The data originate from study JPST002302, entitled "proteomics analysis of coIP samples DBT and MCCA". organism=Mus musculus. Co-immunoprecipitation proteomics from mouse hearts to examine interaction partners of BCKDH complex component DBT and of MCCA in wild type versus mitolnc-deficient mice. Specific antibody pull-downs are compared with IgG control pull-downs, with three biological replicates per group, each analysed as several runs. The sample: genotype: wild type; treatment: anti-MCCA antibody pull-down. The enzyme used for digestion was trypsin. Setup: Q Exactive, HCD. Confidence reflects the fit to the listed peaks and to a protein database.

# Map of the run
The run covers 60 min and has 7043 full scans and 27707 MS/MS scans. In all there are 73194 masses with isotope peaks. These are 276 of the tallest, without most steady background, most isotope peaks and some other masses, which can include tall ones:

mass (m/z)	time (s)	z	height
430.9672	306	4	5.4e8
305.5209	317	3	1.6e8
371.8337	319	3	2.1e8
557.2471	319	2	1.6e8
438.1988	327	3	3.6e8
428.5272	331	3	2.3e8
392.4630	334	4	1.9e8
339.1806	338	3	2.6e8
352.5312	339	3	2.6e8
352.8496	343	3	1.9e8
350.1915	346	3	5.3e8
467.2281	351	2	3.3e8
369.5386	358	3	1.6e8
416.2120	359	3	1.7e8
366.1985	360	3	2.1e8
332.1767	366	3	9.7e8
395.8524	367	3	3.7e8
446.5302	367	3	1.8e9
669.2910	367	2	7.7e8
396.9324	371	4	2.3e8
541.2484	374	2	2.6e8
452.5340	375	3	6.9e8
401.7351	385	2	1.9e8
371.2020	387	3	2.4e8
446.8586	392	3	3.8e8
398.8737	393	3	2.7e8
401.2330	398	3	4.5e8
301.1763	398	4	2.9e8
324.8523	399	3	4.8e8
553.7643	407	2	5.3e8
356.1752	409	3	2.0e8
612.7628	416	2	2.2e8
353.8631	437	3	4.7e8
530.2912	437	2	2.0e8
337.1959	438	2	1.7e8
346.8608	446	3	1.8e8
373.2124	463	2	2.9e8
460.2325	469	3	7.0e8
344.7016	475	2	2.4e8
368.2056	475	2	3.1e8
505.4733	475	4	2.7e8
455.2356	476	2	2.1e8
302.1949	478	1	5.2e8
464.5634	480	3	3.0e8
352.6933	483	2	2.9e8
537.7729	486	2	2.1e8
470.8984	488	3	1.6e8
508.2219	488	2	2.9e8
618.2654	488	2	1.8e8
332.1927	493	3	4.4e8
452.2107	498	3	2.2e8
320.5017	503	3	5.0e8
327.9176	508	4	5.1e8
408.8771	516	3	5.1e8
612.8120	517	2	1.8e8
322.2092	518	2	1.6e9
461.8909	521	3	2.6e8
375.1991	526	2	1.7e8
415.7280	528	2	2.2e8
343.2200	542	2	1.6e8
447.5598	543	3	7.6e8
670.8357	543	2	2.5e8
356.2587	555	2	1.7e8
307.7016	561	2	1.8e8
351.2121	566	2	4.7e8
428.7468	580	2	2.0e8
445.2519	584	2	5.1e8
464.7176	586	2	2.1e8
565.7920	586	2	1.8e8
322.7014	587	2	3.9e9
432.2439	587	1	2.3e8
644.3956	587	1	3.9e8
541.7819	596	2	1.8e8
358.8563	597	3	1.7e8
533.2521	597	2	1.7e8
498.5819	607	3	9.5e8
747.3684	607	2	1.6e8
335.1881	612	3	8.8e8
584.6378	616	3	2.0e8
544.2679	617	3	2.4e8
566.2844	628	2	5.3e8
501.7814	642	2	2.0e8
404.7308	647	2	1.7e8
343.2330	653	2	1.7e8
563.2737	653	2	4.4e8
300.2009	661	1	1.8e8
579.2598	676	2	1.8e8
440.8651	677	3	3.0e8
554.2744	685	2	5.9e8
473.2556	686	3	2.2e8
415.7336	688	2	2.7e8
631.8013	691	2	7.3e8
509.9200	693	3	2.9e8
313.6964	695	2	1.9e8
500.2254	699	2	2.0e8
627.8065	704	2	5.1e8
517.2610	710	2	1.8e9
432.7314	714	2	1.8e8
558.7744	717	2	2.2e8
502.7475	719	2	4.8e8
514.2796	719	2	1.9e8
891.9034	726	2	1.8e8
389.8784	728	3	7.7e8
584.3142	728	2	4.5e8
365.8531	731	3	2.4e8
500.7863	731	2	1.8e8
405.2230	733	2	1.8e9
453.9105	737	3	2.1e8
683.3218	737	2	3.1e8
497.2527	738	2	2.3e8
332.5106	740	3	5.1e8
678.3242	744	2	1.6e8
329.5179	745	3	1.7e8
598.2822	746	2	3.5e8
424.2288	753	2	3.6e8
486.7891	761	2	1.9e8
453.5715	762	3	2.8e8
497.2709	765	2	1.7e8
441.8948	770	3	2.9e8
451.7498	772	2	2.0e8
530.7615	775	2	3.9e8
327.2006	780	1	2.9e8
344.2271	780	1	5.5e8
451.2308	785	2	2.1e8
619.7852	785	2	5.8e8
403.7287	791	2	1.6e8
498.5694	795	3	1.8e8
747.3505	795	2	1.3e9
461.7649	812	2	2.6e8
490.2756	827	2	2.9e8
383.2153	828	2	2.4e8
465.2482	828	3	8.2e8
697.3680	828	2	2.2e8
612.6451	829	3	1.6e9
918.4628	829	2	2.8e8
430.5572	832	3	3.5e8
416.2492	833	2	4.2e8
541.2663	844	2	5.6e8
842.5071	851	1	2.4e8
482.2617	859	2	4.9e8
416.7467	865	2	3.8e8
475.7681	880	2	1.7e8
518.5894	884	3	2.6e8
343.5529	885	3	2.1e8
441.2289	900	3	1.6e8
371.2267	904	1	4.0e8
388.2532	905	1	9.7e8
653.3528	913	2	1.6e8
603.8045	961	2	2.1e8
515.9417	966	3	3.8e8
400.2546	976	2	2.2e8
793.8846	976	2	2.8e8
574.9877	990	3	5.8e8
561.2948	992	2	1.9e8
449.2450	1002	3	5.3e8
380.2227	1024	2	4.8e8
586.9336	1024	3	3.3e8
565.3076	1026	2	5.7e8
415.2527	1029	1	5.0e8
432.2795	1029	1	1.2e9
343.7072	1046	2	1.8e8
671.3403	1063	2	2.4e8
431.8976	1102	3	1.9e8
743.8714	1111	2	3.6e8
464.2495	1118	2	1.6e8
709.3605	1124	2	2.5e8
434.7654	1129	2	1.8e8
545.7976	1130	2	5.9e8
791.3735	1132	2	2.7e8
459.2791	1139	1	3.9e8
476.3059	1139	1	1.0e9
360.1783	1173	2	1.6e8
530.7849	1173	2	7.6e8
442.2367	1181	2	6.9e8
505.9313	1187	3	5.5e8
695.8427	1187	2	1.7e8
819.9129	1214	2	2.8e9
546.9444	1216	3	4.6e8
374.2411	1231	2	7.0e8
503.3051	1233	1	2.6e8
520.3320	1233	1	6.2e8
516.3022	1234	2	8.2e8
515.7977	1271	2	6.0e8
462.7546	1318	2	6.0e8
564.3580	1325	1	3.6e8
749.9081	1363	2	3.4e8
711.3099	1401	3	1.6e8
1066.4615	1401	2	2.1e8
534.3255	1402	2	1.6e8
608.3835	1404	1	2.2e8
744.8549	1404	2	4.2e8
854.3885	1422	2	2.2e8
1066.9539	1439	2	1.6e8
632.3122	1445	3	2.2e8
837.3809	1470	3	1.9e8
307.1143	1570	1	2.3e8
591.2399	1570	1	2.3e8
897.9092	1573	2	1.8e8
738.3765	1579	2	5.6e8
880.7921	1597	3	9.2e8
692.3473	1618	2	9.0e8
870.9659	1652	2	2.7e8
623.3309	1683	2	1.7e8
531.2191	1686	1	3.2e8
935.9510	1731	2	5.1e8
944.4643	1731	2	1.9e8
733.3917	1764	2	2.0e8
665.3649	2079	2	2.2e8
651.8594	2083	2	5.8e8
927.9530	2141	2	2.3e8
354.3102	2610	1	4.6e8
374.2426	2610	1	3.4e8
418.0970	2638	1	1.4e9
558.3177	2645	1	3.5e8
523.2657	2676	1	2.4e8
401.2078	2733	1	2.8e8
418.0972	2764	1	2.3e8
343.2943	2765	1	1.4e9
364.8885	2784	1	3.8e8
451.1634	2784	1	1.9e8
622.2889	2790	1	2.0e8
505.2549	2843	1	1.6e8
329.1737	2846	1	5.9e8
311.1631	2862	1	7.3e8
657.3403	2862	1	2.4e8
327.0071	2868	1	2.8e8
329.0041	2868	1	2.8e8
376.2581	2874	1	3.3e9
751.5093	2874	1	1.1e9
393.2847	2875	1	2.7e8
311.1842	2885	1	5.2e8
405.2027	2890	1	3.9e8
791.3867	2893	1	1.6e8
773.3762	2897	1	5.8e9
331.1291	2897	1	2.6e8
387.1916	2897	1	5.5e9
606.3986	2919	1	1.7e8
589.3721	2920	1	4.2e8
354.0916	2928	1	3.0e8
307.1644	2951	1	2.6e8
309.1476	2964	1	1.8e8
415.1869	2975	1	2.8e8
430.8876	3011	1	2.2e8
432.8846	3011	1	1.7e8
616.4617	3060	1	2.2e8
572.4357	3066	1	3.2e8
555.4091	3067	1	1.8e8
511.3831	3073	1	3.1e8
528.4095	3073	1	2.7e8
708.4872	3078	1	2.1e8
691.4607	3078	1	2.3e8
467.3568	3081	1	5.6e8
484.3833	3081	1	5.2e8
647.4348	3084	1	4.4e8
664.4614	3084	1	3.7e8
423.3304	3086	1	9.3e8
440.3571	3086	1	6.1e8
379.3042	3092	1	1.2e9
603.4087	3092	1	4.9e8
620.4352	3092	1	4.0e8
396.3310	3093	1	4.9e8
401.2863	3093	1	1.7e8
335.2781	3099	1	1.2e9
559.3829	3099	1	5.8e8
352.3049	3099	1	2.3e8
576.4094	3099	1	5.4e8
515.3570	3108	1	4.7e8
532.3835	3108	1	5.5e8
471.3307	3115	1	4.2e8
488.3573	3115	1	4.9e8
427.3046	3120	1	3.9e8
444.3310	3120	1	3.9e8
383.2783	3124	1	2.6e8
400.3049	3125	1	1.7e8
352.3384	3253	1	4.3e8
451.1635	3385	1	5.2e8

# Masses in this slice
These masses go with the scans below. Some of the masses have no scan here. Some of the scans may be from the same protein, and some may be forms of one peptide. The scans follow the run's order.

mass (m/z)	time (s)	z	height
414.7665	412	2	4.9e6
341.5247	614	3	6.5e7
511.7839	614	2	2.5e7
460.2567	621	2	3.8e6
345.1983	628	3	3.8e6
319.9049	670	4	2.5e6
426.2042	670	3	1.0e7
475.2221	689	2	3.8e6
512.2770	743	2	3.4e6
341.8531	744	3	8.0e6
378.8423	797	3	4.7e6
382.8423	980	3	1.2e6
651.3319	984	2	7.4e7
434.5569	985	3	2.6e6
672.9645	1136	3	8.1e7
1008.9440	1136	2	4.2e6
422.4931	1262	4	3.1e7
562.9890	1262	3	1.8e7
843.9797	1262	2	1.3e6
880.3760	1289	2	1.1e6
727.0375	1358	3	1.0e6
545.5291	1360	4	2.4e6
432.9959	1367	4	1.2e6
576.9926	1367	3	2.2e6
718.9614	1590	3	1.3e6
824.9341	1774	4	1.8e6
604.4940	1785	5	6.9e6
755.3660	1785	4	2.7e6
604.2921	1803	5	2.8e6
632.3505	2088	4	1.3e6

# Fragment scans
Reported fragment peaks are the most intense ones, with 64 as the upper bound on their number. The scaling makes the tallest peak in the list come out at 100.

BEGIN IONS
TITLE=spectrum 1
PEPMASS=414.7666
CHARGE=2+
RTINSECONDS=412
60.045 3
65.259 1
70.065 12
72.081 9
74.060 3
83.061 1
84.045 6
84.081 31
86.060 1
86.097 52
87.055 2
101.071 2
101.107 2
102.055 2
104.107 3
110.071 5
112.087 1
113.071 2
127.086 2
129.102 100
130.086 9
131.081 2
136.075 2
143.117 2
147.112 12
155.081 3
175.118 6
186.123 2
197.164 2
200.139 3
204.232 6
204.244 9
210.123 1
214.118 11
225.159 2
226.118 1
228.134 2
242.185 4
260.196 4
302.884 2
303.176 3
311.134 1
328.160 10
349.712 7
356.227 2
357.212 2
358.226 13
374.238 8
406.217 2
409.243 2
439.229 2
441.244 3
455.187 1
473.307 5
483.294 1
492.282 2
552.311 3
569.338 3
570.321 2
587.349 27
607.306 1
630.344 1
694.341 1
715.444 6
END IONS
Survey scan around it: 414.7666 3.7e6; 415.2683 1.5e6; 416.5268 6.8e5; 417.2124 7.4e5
Assigned peaks:
- y1 +K, 147.112
- y2 +I, 260.196
- y3 +N, 374.238
- y4 +V, 473.307
- y5 +N, 587.349
- y6 +K, 715.444
- y6²⁺, 358.226
- b2 +LK, 242.185
- b3 +N, 356.227
- b5 +VN, 569.338
- y1-H2O, 129.102
- y1-NH3, 130.086
- y3-NH3, 357.212
- y5-NH3, 570.321
- y6-NH3²⁺, 349.712
- b2-NH3, 225.159
- b5-NH3, 552.311
- int(NVN), 328.160
- int(NVNI), 441.244
- imm. V, 72.081
- imm. K-NH3, 84.081
- imm. L/I, 86.097
- imm. N, 87.055
- imm. K, 101.107
Sequence: LKNVNIK, probability 99%
Source protein: Titin (Ttn, A2ASS6)

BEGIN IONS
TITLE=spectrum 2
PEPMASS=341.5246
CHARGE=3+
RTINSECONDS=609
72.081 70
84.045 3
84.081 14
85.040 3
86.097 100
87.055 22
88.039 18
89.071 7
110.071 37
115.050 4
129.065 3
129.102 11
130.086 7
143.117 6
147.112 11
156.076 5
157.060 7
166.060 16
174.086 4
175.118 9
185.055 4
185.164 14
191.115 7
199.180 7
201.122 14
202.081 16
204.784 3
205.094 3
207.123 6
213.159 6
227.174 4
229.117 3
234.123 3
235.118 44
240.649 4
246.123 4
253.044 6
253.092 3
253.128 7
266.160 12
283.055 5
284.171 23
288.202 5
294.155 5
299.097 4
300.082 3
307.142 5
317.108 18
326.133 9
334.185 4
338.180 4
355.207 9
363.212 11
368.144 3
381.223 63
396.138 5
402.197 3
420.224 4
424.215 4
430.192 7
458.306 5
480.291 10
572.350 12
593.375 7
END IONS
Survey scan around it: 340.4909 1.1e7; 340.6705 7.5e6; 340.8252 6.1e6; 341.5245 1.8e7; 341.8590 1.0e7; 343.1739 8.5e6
Assigned peaks:
- y1 +K, 147.112
- y2 +H, 284.171
- y3 +P, 381.223
- y3²⁺, 191.115
- y4 +V, 480.291
- y4²⁺, 240.649
- y5 +I, 593.375
- b2 +NS, 202.081
- b3 +D, 317.108
- b4 +I, 430.192
- y1-H2O, 129.102
- y1-NH3, 130.086
- y2-H2O, 266.160
- y3-H2O, 363.212
- b2-NH3, 185.055
- b3-H2O, 299.097
- b3-NH3, 300.082
- a1, 87.055
- a2, 174.086
- a4, 402.197
- int(IV-CO), 185.164
- int(II-CO), 199.180
- int(DI-CO), 201.122
- int(PH-CO), 207.123
- int(IV), 213.159
- int(II), 227.174
- int(DI), 229.117
- int(PH), 235.118
- int(VPH), 334.185
- imm. V, 72.081
- imm. K-NH3, 84.081
- imm. L/I, 86.097
- imm. D, 88.039
- imm. H, 110.071
Sequence: NSDIIVPHK, probability 99%
Source protein: Titin (Ttn, A2ASS6)

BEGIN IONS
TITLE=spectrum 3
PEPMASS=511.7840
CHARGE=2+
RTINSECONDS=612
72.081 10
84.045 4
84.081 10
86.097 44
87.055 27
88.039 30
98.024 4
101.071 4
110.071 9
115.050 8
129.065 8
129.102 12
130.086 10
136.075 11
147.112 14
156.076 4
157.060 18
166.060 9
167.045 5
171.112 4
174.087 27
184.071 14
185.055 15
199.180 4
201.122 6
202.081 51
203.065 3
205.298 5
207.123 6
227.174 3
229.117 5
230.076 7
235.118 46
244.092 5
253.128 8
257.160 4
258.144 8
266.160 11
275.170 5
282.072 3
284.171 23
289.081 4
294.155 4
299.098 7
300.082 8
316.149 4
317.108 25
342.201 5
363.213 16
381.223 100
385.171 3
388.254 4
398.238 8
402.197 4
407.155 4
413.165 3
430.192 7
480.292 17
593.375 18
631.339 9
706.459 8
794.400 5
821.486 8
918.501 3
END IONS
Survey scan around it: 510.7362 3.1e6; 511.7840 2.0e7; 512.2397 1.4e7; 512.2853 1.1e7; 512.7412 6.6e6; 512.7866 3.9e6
Same neutral mass as scan 2, at another charge and at about the same time. Shared peaks include that scan's b2, b3, b4, y1, y2, y3, y4 and y5.
Assigned peaks:
- y1 +K, 147.112
- y2 +H, 284.171
- y3 +P, 381.223
- y4 +V, 480.292
- y5 +I, 593.375
- y6 +I, 706.459
- y7 +D, 821.486
- b2 +NS, 202.081
- b3 +D, 317.108
- b4 +I, 430.192
- y1-H2O, 129.102
- y1-NH3, 130.086
- y2-H2O, 266.160
- y3-H2O, 363.213
- b2-H2O, 184.071
- b2-NH3, 185.055
- b3-H2O, 299.098
- b3-NH3, 300.082
- b4-NH3, 413.165
- a1, 87.055
- a2, 174.087
- a4, 402.197
- int(II-CO), 199.180
- int(DI-CO), 201.122
- int(SD), 203.065
- int(PH-CO), 207.123
- int(II), 227.174
- int(DI), 229.117
- int(PH), 235.118
- int(SDI), 316.149
- int(DII), 342.201
- imm. V, 72.081
- imm. K-NH3, 84.081
- imm. L/I, 86.097
- imm. D, 88.039
- imm. H, 110.071
Sequence: NSDIIVPHK, probability 99%
Source protein: Titin (Ttn, A2ASS6)

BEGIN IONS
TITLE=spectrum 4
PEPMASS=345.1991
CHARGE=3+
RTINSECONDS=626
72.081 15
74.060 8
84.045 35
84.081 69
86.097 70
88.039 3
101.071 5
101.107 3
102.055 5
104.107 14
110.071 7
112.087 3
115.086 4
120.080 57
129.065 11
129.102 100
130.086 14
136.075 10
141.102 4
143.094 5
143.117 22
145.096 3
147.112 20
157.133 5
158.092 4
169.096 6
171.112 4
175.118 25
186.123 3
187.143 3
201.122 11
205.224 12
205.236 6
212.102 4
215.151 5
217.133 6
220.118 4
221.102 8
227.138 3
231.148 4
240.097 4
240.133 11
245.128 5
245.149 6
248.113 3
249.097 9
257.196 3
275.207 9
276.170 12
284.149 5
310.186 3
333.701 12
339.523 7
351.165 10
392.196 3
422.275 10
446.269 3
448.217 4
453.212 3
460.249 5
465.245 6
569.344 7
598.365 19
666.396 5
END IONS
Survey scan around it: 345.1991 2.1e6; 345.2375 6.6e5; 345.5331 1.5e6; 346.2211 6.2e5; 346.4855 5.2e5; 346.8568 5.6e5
Assigned peaks:
- y1 +K, 147.112
- y1²⁺, 74.060
- y2 +K, 275.207
- y3 +F, 422.275
- y4 +F, 569.344
- y5 +P, 666.396
- y5²⁺, 333.701
- b2 +(pyro)-QQ, 240.097
- b4 +KP, 465.245
- y1-H2O, 129.102
- y1-NH3, 130.086
- y2-H2O, 257.196
- b3-NH3, 351.165
- b4-NH3, 448.217
- a1, 84.045
- a2, 212.102
- precursor-NH3³⁺, 339.523
- int(PFF), 392.196
- imm. K-NH3, 84.081
- imm. Q, 101.071
- imm. K, 101.107
- imm. F, 120.080
Sequence: (pyro)-QQKPFFKK, probability 99%
Source protein: Titin (Ttn, A2ASS6)

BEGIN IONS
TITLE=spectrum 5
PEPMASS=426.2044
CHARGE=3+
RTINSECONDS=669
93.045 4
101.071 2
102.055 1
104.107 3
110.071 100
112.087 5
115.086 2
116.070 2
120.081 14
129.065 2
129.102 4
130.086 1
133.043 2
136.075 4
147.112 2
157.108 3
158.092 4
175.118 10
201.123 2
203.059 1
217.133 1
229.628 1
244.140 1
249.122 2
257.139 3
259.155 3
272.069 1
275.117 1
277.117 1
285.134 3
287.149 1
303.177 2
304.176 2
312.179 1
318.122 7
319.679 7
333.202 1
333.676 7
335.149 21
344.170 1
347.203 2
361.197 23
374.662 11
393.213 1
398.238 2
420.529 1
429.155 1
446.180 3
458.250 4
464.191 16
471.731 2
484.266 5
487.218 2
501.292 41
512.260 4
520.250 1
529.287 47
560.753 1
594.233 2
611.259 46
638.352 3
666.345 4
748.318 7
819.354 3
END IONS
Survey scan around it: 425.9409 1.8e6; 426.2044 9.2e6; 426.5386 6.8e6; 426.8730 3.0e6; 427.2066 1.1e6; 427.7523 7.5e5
Assigned peaks:
- y1 +R, 175.118
- y2 +C(cam), 335.149
- y3 +E, 464.191
- y4 +F, 611.259
- y5 +H, 748.318
- y5²⁺, 374.662
- y6 +A, 819.354
- y8²⁺ +GP, 487.218
- y9²⁺ +F, 560.753
- b2 +RF, 304.176
- b3 +G, 361.197
- b4 +P, 458.250
- b4²⁺, 229.628
- b5 +A, 529.287
- b6 +H, 666.345
- b6²⁺, 333.676
- b8²⁺ +FE, 471.731
- y1-H2O, 157.108
- y1-NH3, 158.092
- y2-NH3, 318.122
- y3-H2O, 446.180
- y4-NH3, 594.233
- b2-NH3, 287.149
- b3-NH3, 344.170
- b5-NH3, 512.260
- a3, 333.202
- a5, 501.292
- a6, 638.352
- precursor-NH3³⁺, 420.529
- int(FE-CO), 249.122
- int(HF-CO), 257.139
- int(FE), 277.117
- int(HF), 285.134
- imm. E, 102.055
- imm. H, 110.071
- imm. R-NH3, 112.087
- imm. F, 120.081
- imm. C(cam), 133.043
Sequence: RFGPAHFEC(cam)R, probability 99%
Source protein: Titin (Ttn, A2ASS6)

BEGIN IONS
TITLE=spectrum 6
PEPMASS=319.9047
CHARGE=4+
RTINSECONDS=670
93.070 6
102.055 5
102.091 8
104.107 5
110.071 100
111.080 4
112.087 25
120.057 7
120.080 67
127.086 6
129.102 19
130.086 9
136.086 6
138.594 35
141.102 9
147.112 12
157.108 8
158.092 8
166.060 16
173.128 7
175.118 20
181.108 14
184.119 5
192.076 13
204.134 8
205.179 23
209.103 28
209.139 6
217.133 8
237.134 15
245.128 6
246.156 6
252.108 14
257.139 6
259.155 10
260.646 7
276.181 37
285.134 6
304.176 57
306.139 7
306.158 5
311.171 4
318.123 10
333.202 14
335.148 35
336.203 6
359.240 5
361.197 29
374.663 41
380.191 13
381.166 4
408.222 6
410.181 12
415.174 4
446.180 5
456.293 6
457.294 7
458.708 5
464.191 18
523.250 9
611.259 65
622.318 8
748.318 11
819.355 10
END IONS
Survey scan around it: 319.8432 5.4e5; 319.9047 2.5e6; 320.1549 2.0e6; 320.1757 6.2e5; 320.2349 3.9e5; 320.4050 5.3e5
Same neutral mass as scan 5, at another charge and at about the same time. Recurring here: that scan's b3, y1, y2, y3, y4, y5, y5²⁺ and y6.
Assigned peaks:
- y1 +R, 175.118
- y2 +C(cam), 335.148
- y3 +E, 464.191
- y4 +F, 611.259
- y5 +H, 748.318
- y5²⁺, 374.663
- y6 +A, 819.355
- y6²⁺, 410.181
- y7²⁺ +P, 458.708
- b2 +RF, 304.176
- b3 +G, 361.197
- y1-H2O, 157.108
- y1-NH3, 158.092
- y2-NH3, 318.123
- y3-H2O, 446.180
- a2, 276.181
- a3, 333.202
- int(AH-CO), 181.108
- int(AH), 209.103
- int(HF-CO), 257.139
- int(HF), 285.134
- imm. E, 102.055
- imm. H, 110.071
- imm. R-NH3, 112.087
- imm. F, 120.080
Sequence: RFGPAHFEC(cam)R, probability 99%
Source protein: Titin (Ttn, A2ASS6)

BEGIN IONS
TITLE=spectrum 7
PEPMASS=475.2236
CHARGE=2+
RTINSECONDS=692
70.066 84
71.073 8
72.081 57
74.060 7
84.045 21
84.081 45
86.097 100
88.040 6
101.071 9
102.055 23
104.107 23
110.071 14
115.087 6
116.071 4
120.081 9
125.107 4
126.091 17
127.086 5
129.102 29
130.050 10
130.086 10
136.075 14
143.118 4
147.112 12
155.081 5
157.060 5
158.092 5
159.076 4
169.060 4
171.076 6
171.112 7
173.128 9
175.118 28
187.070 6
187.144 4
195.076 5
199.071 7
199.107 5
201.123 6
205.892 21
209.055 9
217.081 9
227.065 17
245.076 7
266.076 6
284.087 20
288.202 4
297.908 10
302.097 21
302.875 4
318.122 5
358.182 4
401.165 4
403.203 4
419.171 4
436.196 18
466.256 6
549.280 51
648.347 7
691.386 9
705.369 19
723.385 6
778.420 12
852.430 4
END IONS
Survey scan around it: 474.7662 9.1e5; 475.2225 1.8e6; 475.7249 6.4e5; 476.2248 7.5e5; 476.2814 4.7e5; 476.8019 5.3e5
Assigned peaks:
- y1 +R, 175.118
- y3 +TC(cam), 436.196
- y4 +I, 549.280
- y5 +V, 648.347
- y6 +G, 705.369
- b2 +(ac)-DS, 245.076
- b3 +G, 302.097
- b4 +V, 401.165
- y1-NH3, 158.092
- y2-NH3, 318.122
- y3-NH3, 419.171
- b2-H2O, 227.065
- b3-H2O, 284.087
- a1, 130.050
- a2, 217.081
- imm. V, 72.081
- imm. T, 74.060
- imm. L/I, 86.097
- imm. D, 88.040
Sequence: (ac)-DSGVITC(cam)R, probability 80%; alternatively something else, probability 20%
Source protein: Titin (Ttn, A2ASS6), if the peptide is right

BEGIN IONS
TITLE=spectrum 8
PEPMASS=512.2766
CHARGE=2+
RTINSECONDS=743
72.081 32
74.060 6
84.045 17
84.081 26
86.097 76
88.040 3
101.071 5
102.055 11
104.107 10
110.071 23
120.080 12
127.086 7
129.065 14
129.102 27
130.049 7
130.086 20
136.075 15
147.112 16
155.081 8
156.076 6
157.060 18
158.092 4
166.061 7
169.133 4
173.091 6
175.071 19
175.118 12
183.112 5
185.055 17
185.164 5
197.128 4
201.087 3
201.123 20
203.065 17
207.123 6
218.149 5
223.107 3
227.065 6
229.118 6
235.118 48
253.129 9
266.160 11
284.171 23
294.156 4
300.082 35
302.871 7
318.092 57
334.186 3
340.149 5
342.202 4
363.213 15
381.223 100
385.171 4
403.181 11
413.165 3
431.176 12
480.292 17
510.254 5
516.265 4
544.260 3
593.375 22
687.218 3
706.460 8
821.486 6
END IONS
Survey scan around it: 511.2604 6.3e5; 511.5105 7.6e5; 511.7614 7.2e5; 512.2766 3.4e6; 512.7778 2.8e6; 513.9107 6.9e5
Against scan 3, this peptide measures about 0.99 Da heavier. Recurring here: scan 3's y1, y2, y3, y4, y5, y6 and y7. Moved by the same mass: that scan's b2 to 203.065, b3 to 318.092, b4 to 431.176.
Assigned peaks:
- y1 +K, 147.112
- y2 +H, 284.171
- y3 +P, 381.223
- y4 +V, 480.292
- y5 +I, 593.375
- y6 +I, 706.460
- y7 +D, 821.486
- b2 +N(deam)S, 203.065
- b3 +D, 318.092
- b4 +I, 431.176
- b5 +I, 544.260
- y1-H2O, 129.102
- y1-NH3, 130.086
- y2-H2O, 266.160
- y3-H2O, 363.213
- b2-H2O, 185.055
- b3-H2O, 300.082
- b4-H2O, 413.165
- a1, 88.040
- a2, 175.071
- a4, 403.181
- a5, 516.265
- int(VP-CO), 169.133
- int(VP), 197.128
- int(DI-CO), 201.123
- int(PH-CO), 207.123
- int(DI), 229.118
- int(PH), 235.118
- int(VPH), 334.186
- int(DII), 342.202
- imm. V, 72.081
- imm. K-NH3, 84.081
- imm. L/I, 86.097
- imm. H, 110.071
Sequence: N(deam)SDIIVPHK, probability 99%
Source protein: Titin (Ttn, A2ASS6)

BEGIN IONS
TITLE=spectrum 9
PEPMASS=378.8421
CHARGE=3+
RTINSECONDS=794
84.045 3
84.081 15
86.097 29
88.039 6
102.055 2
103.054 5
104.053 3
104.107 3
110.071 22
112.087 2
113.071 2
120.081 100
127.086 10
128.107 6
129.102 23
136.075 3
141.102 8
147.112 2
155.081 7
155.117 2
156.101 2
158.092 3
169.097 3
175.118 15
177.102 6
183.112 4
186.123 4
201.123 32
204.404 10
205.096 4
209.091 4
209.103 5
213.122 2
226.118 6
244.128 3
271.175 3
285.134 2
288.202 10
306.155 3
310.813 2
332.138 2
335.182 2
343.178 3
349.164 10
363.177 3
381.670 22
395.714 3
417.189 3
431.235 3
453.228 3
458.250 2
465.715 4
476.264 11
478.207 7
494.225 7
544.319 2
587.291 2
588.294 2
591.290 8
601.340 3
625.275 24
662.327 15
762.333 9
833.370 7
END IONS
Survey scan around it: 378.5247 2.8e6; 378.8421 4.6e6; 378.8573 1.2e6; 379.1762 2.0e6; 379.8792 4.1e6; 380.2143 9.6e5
Assigned peaks:
- y1 +R, 175.118
- y2 +C(pam), 349.164
- y3 +E, 478.207
- y4 +F, 625.275
- y5 +H, 762.333
- y5²⁺, 381.670
- y6 +A, 833.370
- y6²⁺, 417.189
- y7²⁺ +P, 465.715
- y7³⁺, 310.813
- y8²⁺ +G, 494.225
- b2 +FG, 205.096
- y1-NH3, 158.092
- y2-NH3, 332.138
- a2, 177.102
- int(GP-CO), 127.086
- int(PA-CO), 141.102
- int(GP), 155.081
- int(PA), 169.097
- int(AH), 209.103
- int(GPA), 226.118
- int(HF), 285.134
- int(PAH), 306.155
- int(GPAH), 363.177
- imm. E-H2O, 84.045
- imm. E, 102.055
- imm. H, 110.071
- imm. R-NH3, 112.087
- imm. F, 120.081
Sequence: FGPAHFEC(pam)R, probability 90%
Source protein: Titin (Ttn, A2ASS6)

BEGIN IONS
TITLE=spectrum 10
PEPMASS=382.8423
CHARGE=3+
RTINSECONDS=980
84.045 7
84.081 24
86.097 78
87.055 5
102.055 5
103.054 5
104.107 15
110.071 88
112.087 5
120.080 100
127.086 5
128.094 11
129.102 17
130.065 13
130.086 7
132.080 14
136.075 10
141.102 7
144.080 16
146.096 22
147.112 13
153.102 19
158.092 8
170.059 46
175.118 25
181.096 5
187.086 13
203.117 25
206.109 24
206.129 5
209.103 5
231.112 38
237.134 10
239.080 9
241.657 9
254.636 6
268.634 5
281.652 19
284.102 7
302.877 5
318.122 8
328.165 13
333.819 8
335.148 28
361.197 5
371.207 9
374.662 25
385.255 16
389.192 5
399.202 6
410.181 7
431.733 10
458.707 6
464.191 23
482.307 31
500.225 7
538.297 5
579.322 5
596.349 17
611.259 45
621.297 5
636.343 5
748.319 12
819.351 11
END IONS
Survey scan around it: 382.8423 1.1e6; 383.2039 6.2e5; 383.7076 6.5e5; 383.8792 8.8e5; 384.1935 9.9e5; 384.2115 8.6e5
Against scan 6, the neutral mass is about 130.08 Da lighter. The peaks in common include scan 6's y2, y3, y4, y5, y5²⁺, y6, y6²⁺ and y7²⁺. Shifted by that mass: that scan's b3 to 231.112 (b2 here).
Assigned peaks:
- y1 +R, 175.118
- y2 +C(cam), 335.148
- y3 +E, 464.191
- y4 +F, 611.259
- y5 +H, 748.319
- y5²⁺, 374.662
- y6 +A, 819.351
- y6²⁺, 410.181
- y7²⁺ +P, 458.707
- b2 +(+26)-FG, 231.112
- b3 +P, 328.165
- b4 +A, 399.202
- b5²⁺ +H, 268.634
- y1-NH3, 158.092
- y2-NH3, 318.122
- a1, 146.096
- a2, 203.117
- a4, 371.207
- int(AH), 209.103
- imm. E-H2O, 84.045
- imm. E, 102.055
- imm. H, 110.071
- imm. R-NH3, 112.087
- imm. F, 120.080
Sequence: (+26)-FGPAHFEC(cam)R, probability 60%; alternatively something else, probability 40%
Source protein: Titin (Ttn, A2ASS6), if the peptide is right

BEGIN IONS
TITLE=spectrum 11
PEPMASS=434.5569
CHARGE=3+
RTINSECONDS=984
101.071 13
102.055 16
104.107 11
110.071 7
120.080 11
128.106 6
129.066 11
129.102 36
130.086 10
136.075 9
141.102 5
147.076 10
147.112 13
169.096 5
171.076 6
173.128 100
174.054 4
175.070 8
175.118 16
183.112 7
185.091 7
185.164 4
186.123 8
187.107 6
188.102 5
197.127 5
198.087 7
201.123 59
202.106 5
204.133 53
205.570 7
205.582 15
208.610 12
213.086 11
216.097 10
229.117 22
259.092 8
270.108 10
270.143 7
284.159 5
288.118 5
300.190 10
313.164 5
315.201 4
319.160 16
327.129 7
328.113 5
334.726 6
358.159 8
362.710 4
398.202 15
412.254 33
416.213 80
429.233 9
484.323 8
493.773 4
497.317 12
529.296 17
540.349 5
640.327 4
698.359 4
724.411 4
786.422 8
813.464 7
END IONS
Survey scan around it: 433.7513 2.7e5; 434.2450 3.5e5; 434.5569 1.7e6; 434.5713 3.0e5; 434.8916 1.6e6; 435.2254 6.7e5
Assigned peaks:
- y1 +K, 147.112
- y2 +G, 204.133
- y3 +D, 319.160
- y4 +P, 416.213
- y4²⁺, 208.610
- y5 +L, 529.296
- b2 +SL, 201.123
- b3 +V, 300.190
- b4 +E, 429.233
- y1-H2O, 129.102
- y1-NH3, 130.086
- y2-H2O, 186.123
- y2-NH3, 187.107
- y4-H2O, 398.202
- y6-NH3, 640.327
- b2-H2O, 183.112
- a2, 173.128
- int(PD-CO), 185.091
- int(SQ-CO), 188.102
- int(SQ-H2O), 198.087
- int(PD), 213.086
- int(SQ), 216.097
- int(VE), 229.117
- int(EE), 259.092
- int(PDG), 270.108
- int(VEE), 358.159
- imm. Q, 101.071
- imm. E, 102.055
Sequence: SLVEESQLPDGK, probability 99%
Source protein: Titin (Ttn, A2ASS6)

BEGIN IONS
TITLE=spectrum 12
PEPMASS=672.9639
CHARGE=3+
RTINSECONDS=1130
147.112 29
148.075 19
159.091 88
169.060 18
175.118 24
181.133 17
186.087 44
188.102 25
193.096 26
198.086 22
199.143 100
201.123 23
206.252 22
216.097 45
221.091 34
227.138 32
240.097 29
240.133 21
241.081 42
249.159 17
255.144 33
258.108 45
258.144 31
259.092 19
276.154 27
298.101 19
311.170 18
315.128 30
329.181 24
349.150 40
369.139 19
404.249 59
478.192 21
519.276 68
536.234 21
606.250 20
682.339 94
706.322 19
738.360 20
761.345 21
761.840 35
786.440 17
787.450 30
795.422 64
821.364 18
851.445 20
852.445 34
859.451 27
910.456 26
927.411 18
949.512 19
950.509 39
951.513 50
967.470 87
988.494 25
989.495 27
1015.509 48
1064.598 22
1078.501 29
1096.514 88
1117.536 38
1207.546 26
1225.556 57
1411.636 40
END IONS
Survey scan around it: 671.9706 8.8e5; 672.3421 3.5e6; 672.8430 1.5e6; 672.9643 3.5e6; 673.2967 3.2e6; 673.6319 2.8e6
Assigned peaks:
- y1 +K, 147.112
- y2 +E, 276.154
- y3 +K, 404.249
- y4 +D, 519.276
- y5 +Y, 682.339
- y6 +L, 795.422
- y7 +D, 910.456
- y8 +G, 967.470
- y9 +E, 1096.514
- y10 +E, 1225.556
- y11 +W, 1411.636
- y11²⁺, 706.322
- y15²⁺, 927.411
- b2 +YG, 221.091
- b3 +Q, 349.150
- b4 +E, 478.192
- b5 +Q, 606.250
- y2-H2O, 258.144
- y9-H2O, 1078.501
- y10-H2O, 1207.546
- y12-H2O²⁺, 761.345
- y12-NH3²⁺, 761.840
- a2, 193.096
- int(GQ), 186.087
- int(QE-H2O), 240.097
- int(EE-H2O), 241.081
- int(QE), 258.108
- int(EE), 259.092
- int(GQE), 315.128
- int(YDKE), 536.234
- imm. W, 159.091
Sequence: YGQEQWEEGDLYDKEK, probability 99%
Source protein: Titin (Ttn, A2ASS6)

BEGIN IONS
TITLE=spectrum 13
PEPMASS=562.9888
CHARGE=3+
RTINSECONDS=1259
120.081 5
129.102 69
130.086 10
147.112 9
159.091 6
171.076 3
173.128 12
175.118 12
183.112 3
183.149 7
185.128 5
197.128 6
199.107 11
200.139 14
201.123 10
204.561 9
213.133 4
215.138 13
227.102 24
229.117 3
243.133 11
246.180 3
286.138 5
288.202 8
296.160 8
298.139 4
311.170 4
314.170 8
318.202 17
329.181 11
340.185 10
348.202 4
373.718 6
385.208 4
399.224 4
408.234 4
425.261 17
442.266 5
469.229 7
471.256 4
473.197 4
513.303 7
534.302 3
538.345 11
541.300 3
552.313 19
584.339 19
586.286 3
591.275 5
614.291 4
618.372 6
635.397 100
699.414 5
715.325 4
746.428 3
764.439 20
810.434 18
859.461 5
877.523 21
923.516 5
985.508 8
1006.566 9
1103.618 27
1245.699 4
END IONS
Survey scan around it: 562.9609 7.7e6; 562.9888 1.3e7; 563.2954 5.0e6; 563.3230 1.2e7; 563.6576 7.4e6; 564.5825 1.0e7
Assigned peaks:
- y1 +R, 175.118
- y2 +L, 288.202
- y3 +H, 425.261
- y3²⁺, 213.133
- y4 +L, 538.345
- y5 +P, 635.397
- y5²⁺, 318.202
- y6 +E, 764.439
- y7 +L, 877.523
- y8 +E, 1006.566
- y9 +P, 1103.618
- y9²⁺, 552.313
- y11 +AA, 1245.699
- b2 +AK, 200.139
- b3 +E, 329.181
- b4 +I, 442.266
- b5 +A, 513.303
- b6 +A, 584.339
- b8 +PE, 810.434
- b9 +L, 923.516
- y3-NH3, 408.234
- y5-NH3, 618.372
- y6-H2O, 746.428
- y6-H2O²⁺, 373.718
- b2-NH3, 183.112
- b3-H2O, 311.170
- int(IA), 185.128
- int(PE-CO), 199.107
- int(EI-CO), 215.138
- int(PE), 227.102
- int(EI), 243.133
- int(EIA-H2O), 296.160
- int(APE), 298.139
- int(EIA), 314.170
- int(PEL), 340.185
- int(PLH), 348.202
- int(EIAA), 385.208
- int(PELE), 469.229
Sequence: AKEIAAPELEPLHLR, probability 99%
Source protein: Titin (Ttn, A2ASS6)

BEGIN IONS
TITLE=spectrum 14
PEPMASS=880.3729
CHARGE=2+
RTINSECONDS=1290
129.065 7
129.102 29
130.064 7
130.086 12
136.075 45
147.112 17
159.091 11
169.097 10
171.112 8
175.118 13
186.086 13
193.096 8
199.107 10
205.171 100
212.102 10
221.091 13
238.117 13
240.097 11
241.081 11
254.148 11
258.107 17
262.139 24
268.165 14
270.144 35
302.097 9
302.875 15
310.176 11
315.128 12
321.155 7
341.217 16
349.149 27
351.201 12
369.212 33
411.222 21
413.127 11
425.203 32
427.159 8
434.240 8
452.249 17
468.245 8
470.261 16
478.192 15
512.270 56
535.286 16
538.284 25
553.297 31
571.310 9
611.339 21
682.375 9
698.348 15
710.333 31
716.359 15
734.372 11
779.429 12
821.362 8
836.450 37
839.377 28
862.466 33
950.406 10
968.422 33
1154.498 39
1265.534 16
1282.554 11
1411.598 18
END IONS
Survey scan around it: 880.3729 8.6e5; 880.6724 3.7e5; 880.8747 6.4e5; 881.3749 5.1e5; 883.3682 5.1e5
Relative to scan 12, this peptide measures about 257.14 Da lighter. Recurring here: that scan's b2, b3, b4 and y1. Shifted by that mass: that scan's y4 to 262.139 (y2 here), y5 to 425.203 (y3 here), y6 to 538.284 (y4 here), y8 to 710.333 (y6 here), y9 to 839.377 (y7 here).
Assigned peaks:
- y1 +K, 147.112
- y2 +D, 262.139
- y3 +Y, 425.203
- y4 +L, 538.284
- y6 +GD, 710.333
- y7 +E, 839.377
- y8 +E, 968.422
- y9 +W, 1154.498
- y10 +Q, 1282.554
- y11 +E, 1411.598
- b2 +YG, 221.091
- b3 +Q, 349.149
- b4 +E, 478.192
- y1-H2O, 129.102
- y1-NH3, 130.086
- y7-H2O, 821.362
- y8-H2O, 950.406
- y10-NH3, 1265.534
- a2, 193.096
- a3, 321.155
- int(EGD), 302.097
- int(GQE), 315.128
- imm. Y, 136.075
- imm. W, 159.091
Sequence: YGQEQWEEGDLYDK, probability 99%
Source protein: Titin (Ttn, A2ASS6)

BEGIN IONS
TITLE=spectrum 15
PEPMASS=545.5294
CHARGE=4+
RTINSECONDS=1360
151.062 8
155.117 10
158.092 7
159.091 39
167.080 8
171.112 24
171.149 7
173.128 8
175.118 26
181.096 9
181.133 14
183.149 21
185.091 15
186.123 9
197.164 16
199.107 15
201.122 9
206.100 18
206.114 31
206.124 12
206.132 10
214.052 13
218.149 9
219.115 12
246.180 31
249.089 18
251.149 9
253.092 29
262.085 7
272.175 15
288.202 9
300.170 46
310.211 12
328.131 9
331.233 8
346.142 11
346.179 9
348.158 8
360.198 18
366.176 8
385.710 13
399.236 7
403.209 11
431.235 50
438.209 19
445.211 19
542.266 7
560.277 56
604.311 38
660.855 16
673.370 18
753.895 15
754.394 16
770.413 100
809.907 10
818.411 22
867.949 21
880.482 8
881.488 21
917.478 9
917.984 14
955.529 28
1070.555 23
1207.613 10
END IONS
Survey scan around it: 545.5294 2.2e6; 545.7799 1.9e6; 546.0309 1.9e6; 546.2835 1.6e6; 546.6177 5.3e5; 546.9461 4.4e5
Assigned peaks:
- y1 +R, 175.118
- y3 +AN, 360.198
- y4 +A, 431.235
- y5 +E, 560.277
- y7 +PL, 770.413
- y7²⁺, 385.710
- y9 +GK, 955.529
- y10 +D, 1070.555
- y11 +H, 1207.613
- y11²⁺, 604.311
- y11³⁺, 403.209
- y12²⁺ +L, 660.855
- y13²⁺ +W, 753.895
- y14²⁺ +E, 818.411
- y15²⁺ +V, 867.949
- y16²⁺ +V, 917.478
- b2 +PT, 199.107
- b3 +M(ox), 346.142
- b4 +V, 445.211
- y1-NH3, 158.092
- y5-H2O, 542.266
- y8-NH3, 881.488
- y14-NH3²⁺, 809.907
- b2-H2O, 181.096
- b3-H2O, 328.131
- a2, 171.112
- int(GK), 186.123
- int(TM(ox)), 249.089
- int(LH), 251.149
- int(HD), 253.092
- int(WL-CO), 272.175
- int(WL), 300.170
- int(M(ox)VV), 346.179
- int(TM(ox)V), 348.158
- int(LHD), 366.176
- int(HDGK), 438.209
- imm. W, 159.091
- y13²⁺ isotope, 754.394
- y16²⁺ isotope, 917.984
Sequence: PTM(ox)VVEWLHDGKPLEAANR, probability 99%
Source protein: Titin (Ttn, A2ASS6)

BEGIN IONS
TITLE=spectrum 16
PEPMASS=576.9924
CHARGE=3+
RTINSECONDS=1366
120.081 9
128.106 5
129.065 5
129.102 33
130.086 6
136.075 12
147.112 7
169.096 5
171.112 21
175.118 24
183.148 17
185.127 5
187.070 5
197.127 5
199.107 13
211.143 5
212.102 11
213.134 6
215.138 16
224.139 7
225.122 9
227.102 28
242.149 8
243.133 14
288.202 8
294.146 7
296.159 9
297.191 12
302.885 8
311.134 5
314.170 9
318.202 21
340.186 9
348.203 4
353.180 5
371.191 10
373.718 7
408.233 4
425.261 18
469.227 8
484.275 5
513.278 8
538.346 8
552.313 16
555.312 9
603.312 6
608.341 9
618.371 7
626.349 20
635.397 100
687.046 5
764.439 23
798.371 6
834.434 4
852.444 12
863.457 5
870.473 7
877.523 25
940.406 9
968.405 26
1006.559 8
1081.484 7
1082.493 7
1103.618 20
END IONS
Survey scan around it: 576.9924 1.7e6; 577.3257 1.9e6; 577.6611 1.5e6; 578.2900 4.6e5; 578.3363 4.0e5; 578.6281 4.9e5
Against scan 13, this peptide measures about 42.01 Da heavier. Shared peaks include scan 13's y4, y5, y5²⁺, y6, y7, y8, y9 and y9²⁺. Shifted by that mass: that scan's b2 to 242.149, b3 to 371.191, b4 to 484.275, b5 to 555.312, b6 to 626.349.
Assigned peaks:
- y1 +R, 175.118
- y2 +L, 288.202
- y3 +H, 425.261
- y3²⁺, 213.134
- y4 +L, 538.346
- y5 +P, 635.397
- y5²⁺, 318.202
- y6 +E, 764.439
- y7 +L, 877.523
- y8 +E, 1006.559
- y9 +P, 1103.618
- y9²⁺, 552.313
- b2 +(ac)-AK, 242.149
- b3 +E, 371.191
- b4 +I, 484.275
- b5 +A, 555.312
- b6 +A, 626.349
- b8 +PE, 852.444
- y3-NH3, 408.233
- y5-NH3, 618.371
- y6-H2O²⁺, 373.718
- b2-H2O, 224.139
- b2-NH3, 225.122
- b3-H2O, 353.180
- b6-H2O, 608.341
- b8-H2O, 834.434
- int(AP), 169.096
- int(PL-CO), 183.148
- int(IA), 185.127
- int(PE-CO), 199.107
- int(PL), 211.143
- int(EI-CO), 215.138
- int(PE), 227.102
- int(EI), 243.133
- int(EIA-H2O), 296.159
- int(EIA), 314.170
- int(PEL), 340.186
- int(PLH), 348.203
- int(PELE), 469.227
Sequence: (ac)-AKEIAAPELEPLHLR, probability 90%
Source protein: Titin (Ttn, A2ASS6)

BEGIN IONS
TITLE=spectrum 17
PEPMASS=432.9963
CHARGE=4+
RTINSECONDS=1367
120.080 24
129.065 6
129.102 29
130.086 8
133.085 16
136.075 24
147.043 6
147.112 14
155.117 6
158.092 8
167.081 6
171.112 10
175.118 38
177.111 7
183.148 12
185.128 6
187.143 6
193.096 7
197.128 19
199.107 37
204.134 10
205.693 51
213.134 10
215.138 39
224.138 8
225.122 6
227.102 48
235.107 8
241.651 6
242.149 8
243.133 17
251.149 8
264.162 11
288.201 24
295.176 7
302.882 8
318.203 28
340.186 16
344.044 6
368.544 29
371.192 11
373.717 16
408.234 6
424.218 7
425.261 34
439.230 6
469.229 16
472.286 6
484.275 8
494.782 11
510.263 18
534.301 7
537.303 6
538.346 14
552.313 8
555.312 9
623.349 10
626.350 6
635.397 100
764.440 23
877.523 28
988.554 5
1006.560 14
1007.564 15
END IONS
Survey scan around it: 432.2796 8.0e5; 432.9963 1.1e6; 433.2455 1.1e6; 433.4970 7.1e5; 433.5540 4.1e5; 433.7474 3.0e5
Same neutral mass as scan 16, in a different charge state and at about the same time. The peaks in common include scan 16's y3²⁺, y4, y5, y5²⁺, y6, y7, y8 and y9²⁺.
Assigned peaks:
- y1 +R, 175.118
- y2 +L, 288.201
- y3 +H, 425.261
- y3²⁺, 213.134
- y4 +L, 538.346
- y5 +P, 635.397
- y5²⁺, 318.203
- y6 +E, 764.440
- y7 +L, 877.523
- y8 +E, 1006.560
- y9²⁺ +P, 552.313
- y9³⁺, 368.544
- y11²⁺ +AA, 623.349
- b2 +(ac)-AK, 242.149
- b3 +E, 371.192
- b4 +I, 484.275
- b5 +A, 555.312
- b6 +A, 626.350
- y1-NH3, 158.092
- y3-NH3, 408.234
- y6-H2O²⁺, 373.717
- y8-H2O, 988.554
- y8-H2O²⁺, 494.782
- b2-H2O, 224.138
- b2-NH3, 225.122
- b5-H2O, 537.303
- int(IA), 185.128
- int(PE-CO), 199.107
- int(EI-CO), 215.138
- int(PE), 227.102
- int(EI), 243.133
- int(LH), 251.149
- int(PEL), 340.186
- int(PELE), 469.229
- y8 isotope, 1007.564
Sequence: (ac)-AKEIAAPELEPLHLR, probability 80%; alternatively AK(ac)EIAAPELEPLHLR, probability 5%; alternatively something else, probability 15%
Source protein: Titin (Ttn, A2ASS6)

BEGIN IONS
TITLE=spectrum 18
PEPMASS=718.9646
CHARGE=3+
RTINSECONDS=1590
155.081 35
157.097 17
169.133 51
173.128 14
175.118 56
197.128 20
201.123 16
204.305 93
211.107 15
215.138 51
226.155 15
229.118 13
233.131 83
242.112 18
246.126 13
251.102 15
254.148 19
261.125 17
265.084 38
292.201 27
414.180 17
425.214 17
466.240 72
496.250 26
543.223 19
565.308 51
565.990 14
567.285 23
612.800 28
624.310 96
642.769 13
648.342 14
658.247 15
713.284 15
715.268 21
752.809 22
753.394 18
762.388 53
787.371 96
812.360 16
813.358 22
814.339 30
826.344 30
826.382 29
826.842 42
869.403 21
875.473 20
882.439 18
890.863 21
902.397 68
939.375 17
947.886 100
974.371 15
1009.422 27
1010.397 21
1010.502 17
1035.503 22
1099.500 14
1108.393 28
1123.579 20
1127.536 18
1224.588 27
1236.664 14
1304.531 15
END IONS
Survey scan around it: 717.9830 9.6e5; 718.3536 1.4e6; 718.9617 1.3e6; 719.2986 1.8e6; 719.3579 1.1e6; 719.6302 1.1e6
Assigned peaks: none
Sequence: unknown

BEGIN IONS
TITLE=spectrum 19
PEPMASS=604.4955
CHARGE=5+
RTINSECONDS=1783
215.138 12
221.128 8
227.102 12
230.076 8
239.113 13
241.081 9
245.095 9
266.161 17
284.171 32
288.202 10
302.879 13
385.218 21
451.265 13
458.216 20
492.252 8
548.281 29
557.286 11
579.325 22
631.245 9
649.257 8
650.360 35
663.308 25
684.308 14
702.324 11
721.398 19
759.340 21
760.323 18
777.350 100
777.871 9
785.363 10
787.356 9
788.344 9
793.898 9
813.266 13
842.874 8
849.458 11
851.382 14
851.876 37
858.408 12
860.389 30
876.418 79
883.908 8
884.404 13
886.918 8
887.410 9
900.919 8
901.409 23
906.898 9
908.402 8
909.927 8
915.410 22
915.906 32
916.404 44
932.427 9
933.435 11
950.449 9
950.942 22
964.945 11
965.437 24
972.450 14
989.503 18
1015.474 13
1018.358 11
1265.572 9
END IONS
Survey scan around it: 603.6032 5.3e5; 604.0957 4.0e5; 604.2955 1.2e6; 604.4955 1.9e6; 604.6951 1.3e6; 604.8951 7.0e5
Assigned peaks:
- y2 +HK, 284.171
- y3 +T, 385.218
- y4 +Y, 548.281
- y5 +D, 663.308
- y6 +N, 777.350
- y7 +V, 876.418
- y8 +I, 989.503
- y13²⁺, 777.871
- b9²⁺, 492.252
- b14²⁺, 858.408
- b15²⁺ +G, 886.918
- b16²⁺ +Q, 950.942
- y2-H2O, 266.161
- y6-H2O, 759.340
- y6-NH3, 760.323
- int(GRPM(ox)), 458.216
Sequence: VVGRPM(ox)PETFWFHN(deam)GQQIVNDYTHK via the M+1 peak, probability 80%; alternatively VVGRPM(ox)PETFWFHNGQQIVNDYTHK via the M+2 peak, probability 5%; alternatively something else, probability 15%
Source protein: Titin (Ttn, A2ASS6)

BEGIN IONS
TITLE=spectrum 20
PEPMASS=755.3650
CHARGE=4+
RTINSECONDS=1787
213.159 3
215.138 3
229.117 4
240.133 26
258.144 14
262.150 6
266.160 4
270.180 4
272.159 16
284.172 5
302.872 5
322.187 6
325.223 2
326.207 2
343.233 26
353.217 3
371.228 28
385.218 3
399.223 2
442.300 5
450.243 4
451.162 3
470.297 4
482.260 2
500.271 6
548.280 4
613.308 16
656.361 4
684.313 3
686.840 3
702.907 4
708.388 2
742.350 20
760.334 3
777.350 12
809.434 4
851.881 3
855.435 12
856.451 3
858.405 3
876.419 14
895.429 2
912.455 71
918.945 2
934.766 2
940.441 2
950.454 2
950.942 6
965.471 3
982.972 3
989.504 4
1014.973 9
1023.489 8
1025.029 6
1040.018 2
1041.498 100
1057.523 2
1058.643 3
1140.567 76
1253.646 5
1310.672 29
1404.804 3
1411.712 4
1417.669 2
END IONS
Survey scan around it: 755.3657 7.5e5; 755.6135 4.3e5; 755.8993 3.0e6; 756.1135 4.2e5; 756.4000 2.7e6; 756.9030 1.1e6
Assigned peaks:
- y2 +HK, 284.172
- y3 +T, 385.218
- y4 +Y, 548.280
- y6 +ND, 777.350
- y7 +V, 876.419
- y8 +I, 989.504
- y12, 1417.669
- y23³⁺, 940.441
- b6, 656.361
- b14²⁺, 858.405
- b16²⁺ +GQ, 950.942
- b17²⁺ +Q, 1014.973
- y2-H2O, 266.160
- y6-NH3, 760.334
Sequence: VVGRPM(ox)PETFWFHN(deam)GQQIVNDYTHK via the M+1 peak, probability 85%; alternatively something else, probability 15%
Source protein: Titin (Ttn, A2ASS6)

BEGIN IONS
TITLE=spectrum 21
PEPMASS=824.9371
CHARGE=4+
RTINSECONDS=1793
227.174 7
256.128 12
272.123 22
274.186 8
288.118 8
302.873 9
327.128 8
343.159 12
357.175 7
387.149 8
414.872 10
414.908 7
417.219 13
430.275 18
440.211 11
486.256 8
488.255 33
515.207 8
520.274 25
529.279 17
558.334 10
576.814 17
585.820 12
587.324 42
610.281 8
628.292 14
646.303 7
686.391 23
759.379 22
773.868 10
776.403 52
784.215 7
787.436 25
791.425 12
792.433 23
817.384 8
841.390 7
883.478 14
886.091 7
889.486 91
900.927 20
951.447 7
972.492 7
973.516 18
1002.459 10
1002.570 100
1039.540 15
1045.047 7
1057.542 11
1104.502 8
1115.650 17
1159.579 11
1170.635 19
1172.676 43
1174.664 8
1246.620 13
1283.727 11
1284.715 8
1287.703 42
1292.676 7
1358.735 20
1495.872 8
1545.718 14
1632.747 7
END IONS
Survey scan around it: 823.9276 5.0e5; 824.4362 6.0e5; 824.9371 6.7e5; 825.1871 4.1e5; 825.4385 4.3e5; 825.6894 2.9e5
Assigned peaks:
- y3 +QNR, 417.219
- y4 +A, 488.255
- y5 +V, 587.324
- y6 +V, 686.391
- y7 +T, 787.436
- y8 +W, 973.516
- y10 +GE, 1159.579
- y11 +S, 1246.620
- y14 +PSD, 1545.718
- y15 +S, 1632.747
- y17²⁺ +PA, 900.927
- b10, 1057.542
- b10²⁺, 529.279
- b11 +L, 1170.635
- b11²⁺, 585.820
- b12 +I, 1283.727
- b14 +IV, 1495.872
- b10-H2O, 1039.540
- b10-H2O²⁺, 520.274
- b11-H2O²⁺, 576.814
- int(PAS), 256.128
- int(SPS), 272.123
- int(ASPS), 343.159
- int(SPSD), 387.149
- int(PASPS), 440.211
- int(IKED), 486.256
Sequence: VVIKEDGTQSLIIVPASPSDSGEWTVVAQNR via the M+1 peak, probability 90%
Source protein: Titin (Ttn, A2ASS6)

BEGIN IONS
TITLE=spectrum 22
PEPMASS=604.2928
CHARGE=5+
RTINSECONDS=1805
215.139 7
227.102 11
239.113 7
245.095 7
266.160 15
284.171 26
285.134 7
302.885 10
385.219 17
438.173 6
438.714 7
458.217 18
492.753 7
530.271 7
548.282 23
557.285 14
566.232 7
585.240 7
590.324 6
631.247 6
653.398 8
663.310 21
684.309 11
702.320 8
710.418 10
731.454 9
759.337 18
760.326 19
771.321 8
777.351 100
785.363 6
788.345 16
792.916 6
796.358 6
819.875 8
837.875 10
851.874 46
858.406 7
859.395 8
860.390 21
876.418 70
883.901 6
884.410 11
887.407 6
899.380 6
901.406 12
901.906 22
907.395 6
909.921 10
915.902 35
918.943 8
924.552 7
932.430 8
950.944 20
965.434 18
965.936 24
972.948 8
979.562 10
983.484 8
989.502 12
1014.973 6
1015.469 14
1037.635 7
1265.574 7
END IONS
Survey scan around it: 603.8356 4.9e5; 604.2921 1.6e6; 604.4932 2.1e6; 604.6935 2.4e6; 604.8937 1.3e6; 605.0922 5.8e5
Assigned peaks:
- y2 +HK, 284.171
- y3 +T, 385.219
- y4 +Y, 548.282
- y5 +D, 663.310
- y6 +N, 777.351
- y7 +V, 876.418
- y7²⁺, 438.714
- y8 +I, 989.502
- b14²⁺, 858.406
- b16²⁺ +GQ, 950.944
- b17²⁺ +Q, 1014.973
- y2-H2O, 266.160
- y4-H2O, 530.271
- y6-H2O, 759.337
- y6-NH3, 760.326
- y7-NH3, 859.395
- int(PE), 227.102
- int(TH), 239.113
- int(PM(ox)), 245.095
- int(FH), 285.134
- int(HN(deam)GQ), 438.173
- int(GRPM(ox)), 458.217
- b17²⁺ isotope, 1015.469
Sequence: VVGRPM(ox)PETFWFHN(deam)GQQIVNDYTHK, probability 55%; alternatively VVGRP(ox)MPETFWFHN(deam)GQQIVNDYTHK, probability 10%; alternatively VVGRPMP(ox)ETFWFHN(deam)GQQIVNDYTHK, probability 10%; alternatively something else, probability 25%
Source protein: Titin (Ttn, A2ASS6), if the peptide is right

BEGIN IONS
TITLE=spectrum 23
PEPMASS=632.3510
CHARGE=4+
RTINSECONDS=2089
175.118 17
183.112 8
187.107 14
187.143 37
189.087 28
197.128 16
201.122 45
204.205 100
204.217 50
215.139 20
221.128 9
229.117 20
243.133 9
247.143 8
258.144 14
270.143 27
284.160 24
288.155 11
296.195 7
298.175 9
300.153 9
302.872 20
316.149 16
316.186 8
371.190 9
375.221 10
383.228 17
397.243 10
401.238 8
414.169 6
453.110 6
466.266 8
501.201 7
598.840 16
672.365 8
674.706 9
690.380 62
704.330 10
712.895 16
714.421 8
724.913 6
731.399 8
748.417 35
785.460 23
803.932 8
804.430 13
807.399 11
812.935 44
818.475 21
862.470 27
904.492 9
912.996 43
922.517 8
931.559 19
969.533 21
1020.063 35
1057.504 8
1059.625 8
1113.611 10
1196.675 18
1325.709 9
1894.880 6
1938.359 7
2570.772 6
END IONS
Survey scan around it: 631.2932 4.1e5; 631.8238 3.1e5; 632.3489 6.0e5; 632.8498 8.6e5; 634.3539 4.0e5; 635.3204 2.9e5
Assigned peaks:
- y3 +VEK, 375.221
- y6 +PAF, 690.380
- y7 +K, 818.475
- y8 +I, 931.559
- y9 +Q, 1059.625
- y10 +H, 1196.675
- y10²⁺, 598.840
- y11 +E, 1325.709
- y12²⁺ +V, 712.895
- y13²⁺ +A, 748.417
- y14²⁺ +E, 812.935
- y15²⁺ +V, 862.470
- y16²⁺ +T, 912.996
- y17²⁺ +L, 969.533
- y18²⁺ +T, 1020.063
- b2 +ST, 189.087
- y2-H2O, 258.144
- y6-H2O, 672.365
- y14-H2O²⁺, 803.932
- y14-NH3²⁺, 804.430
- y16-NH3²⁺, 904.492
- b3-H2O, 284.160
- b4-H2O, 371.190
- int(IS-H2O), 183.112
- int(SV), 187.107
- int(TI-CO), 187.143
- int(TI-H2O), 197.128
- int(IS), 201.122
- int(TI), 215.139
- int(VE), 229.117
- int(FV), 247.143
- int(SVT-H2O), 270.143
- int(SVT), 288.155
- int(TLT-H2O), 298.175
- int(VEA), 300.153
- int(TLT), 316.186
- int(TISV), 401.238
Sequence: STISVTLTVEAVEHQIKPAFVEK, probability 99%
Source protein: Titin (Ttn, A2ASS6)

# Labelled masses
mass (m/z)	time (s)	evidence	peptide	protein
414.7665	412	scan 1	LKNVNIK	Ttn
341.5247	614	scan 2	NSDIIVPHK	Ttn
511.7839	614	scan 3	NSDIIVPHK	Ttn
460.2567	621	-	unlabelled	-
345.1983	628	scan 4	(pyro)-QQKPFFKK	Ttn
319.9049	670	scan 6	RFGPAHFEC(cam)R	Ttn
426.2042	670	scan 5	RFGPAHFEC(cam)R	Ttn
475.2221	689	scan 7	(ac)-DSGVITC(cam)R (uncertain)	Ttn, if the peptide is right
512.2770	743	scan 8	N(deam)SDIIVPHK	Ttn
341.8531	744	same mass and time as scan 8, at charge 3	N(deam)SDIIVPHK	Ttn
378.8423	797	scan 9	FGPAHFEC(pam)R	Ttn
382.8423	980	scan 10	(+26)-FGPAHFEC(cam)R (uncertain)	Ttn, if the peptide is right
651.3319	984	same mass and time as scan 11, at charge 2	SLVEESQLPDGK	Ttn
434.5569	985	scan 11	SLVEESQLPDGK	Ttn
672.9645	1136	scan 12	YGQEQWEEGDLYDKEK	Ttn
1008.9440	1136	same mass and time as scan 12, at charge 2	YGQEQWEEGDLYDKEK	Ttn
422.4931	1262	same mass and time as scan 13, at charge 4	AKEIAAPELEPLHLR	Ttn
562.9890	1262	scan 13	AKEIAAPELEPLHLR	Ttn
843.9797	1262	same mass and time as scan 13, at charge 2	AKEIAAPELEPLHLR	Ttn
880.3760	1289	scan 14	YGQEQWEEGDLYDK	Ttn
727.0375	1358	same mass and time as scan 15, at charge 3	PTM(ox)VVEWLHDGKPLEAANR	Ttn
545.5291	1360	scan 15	PTM(ox)VVEWLHDGKPLEAANR	Ttn
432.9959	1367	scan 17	(ac)-AKEIAAPELEPLHLR (site uncertain)	Ttn
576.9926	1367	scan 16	(ac)-AKEIAAPELEPLHLR	Ttn
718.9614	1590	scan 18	unlabelled	-
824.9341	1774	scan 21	VVIKEDGTQSLIIVPASPSDSGEWTVVAQNR via the M+1 peak	Ttn
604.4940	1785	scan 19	VVGRPM(ox)PETFWFHN(deam)GQQIVNDYTHK via the M+1 peak (uncertain)	Ttn
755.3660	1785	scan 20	VVGRPM(ox)PETFWFHN(deam)GQQIVNDYTHK via the M+1 peak	Ttn
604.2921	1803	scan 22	VVGRPM(ox)PETFWFHN(deam)GQQIVNDYTHK (uncertain)	Ttn, if the peptide is right
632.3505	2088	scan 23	STISVTLTVEAVEHQIKPAFVEK	Ttn

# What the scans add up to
- Scans 1, 2, 3, 4, 5, 6, 8, 9, 11, 12, 13, 14, 15, 16, 17, 19, 20, 21 and 23: 13 peptides of Titin (Ttn, A2ASS6). These scans cover residues 1486-1541, 1545-1574, 1598-1606, 1675-1713, 1722-1731, 1738-1756 and 1805-1816 of its 35213 residues. Scans 7, 10 and 22 may belong here too.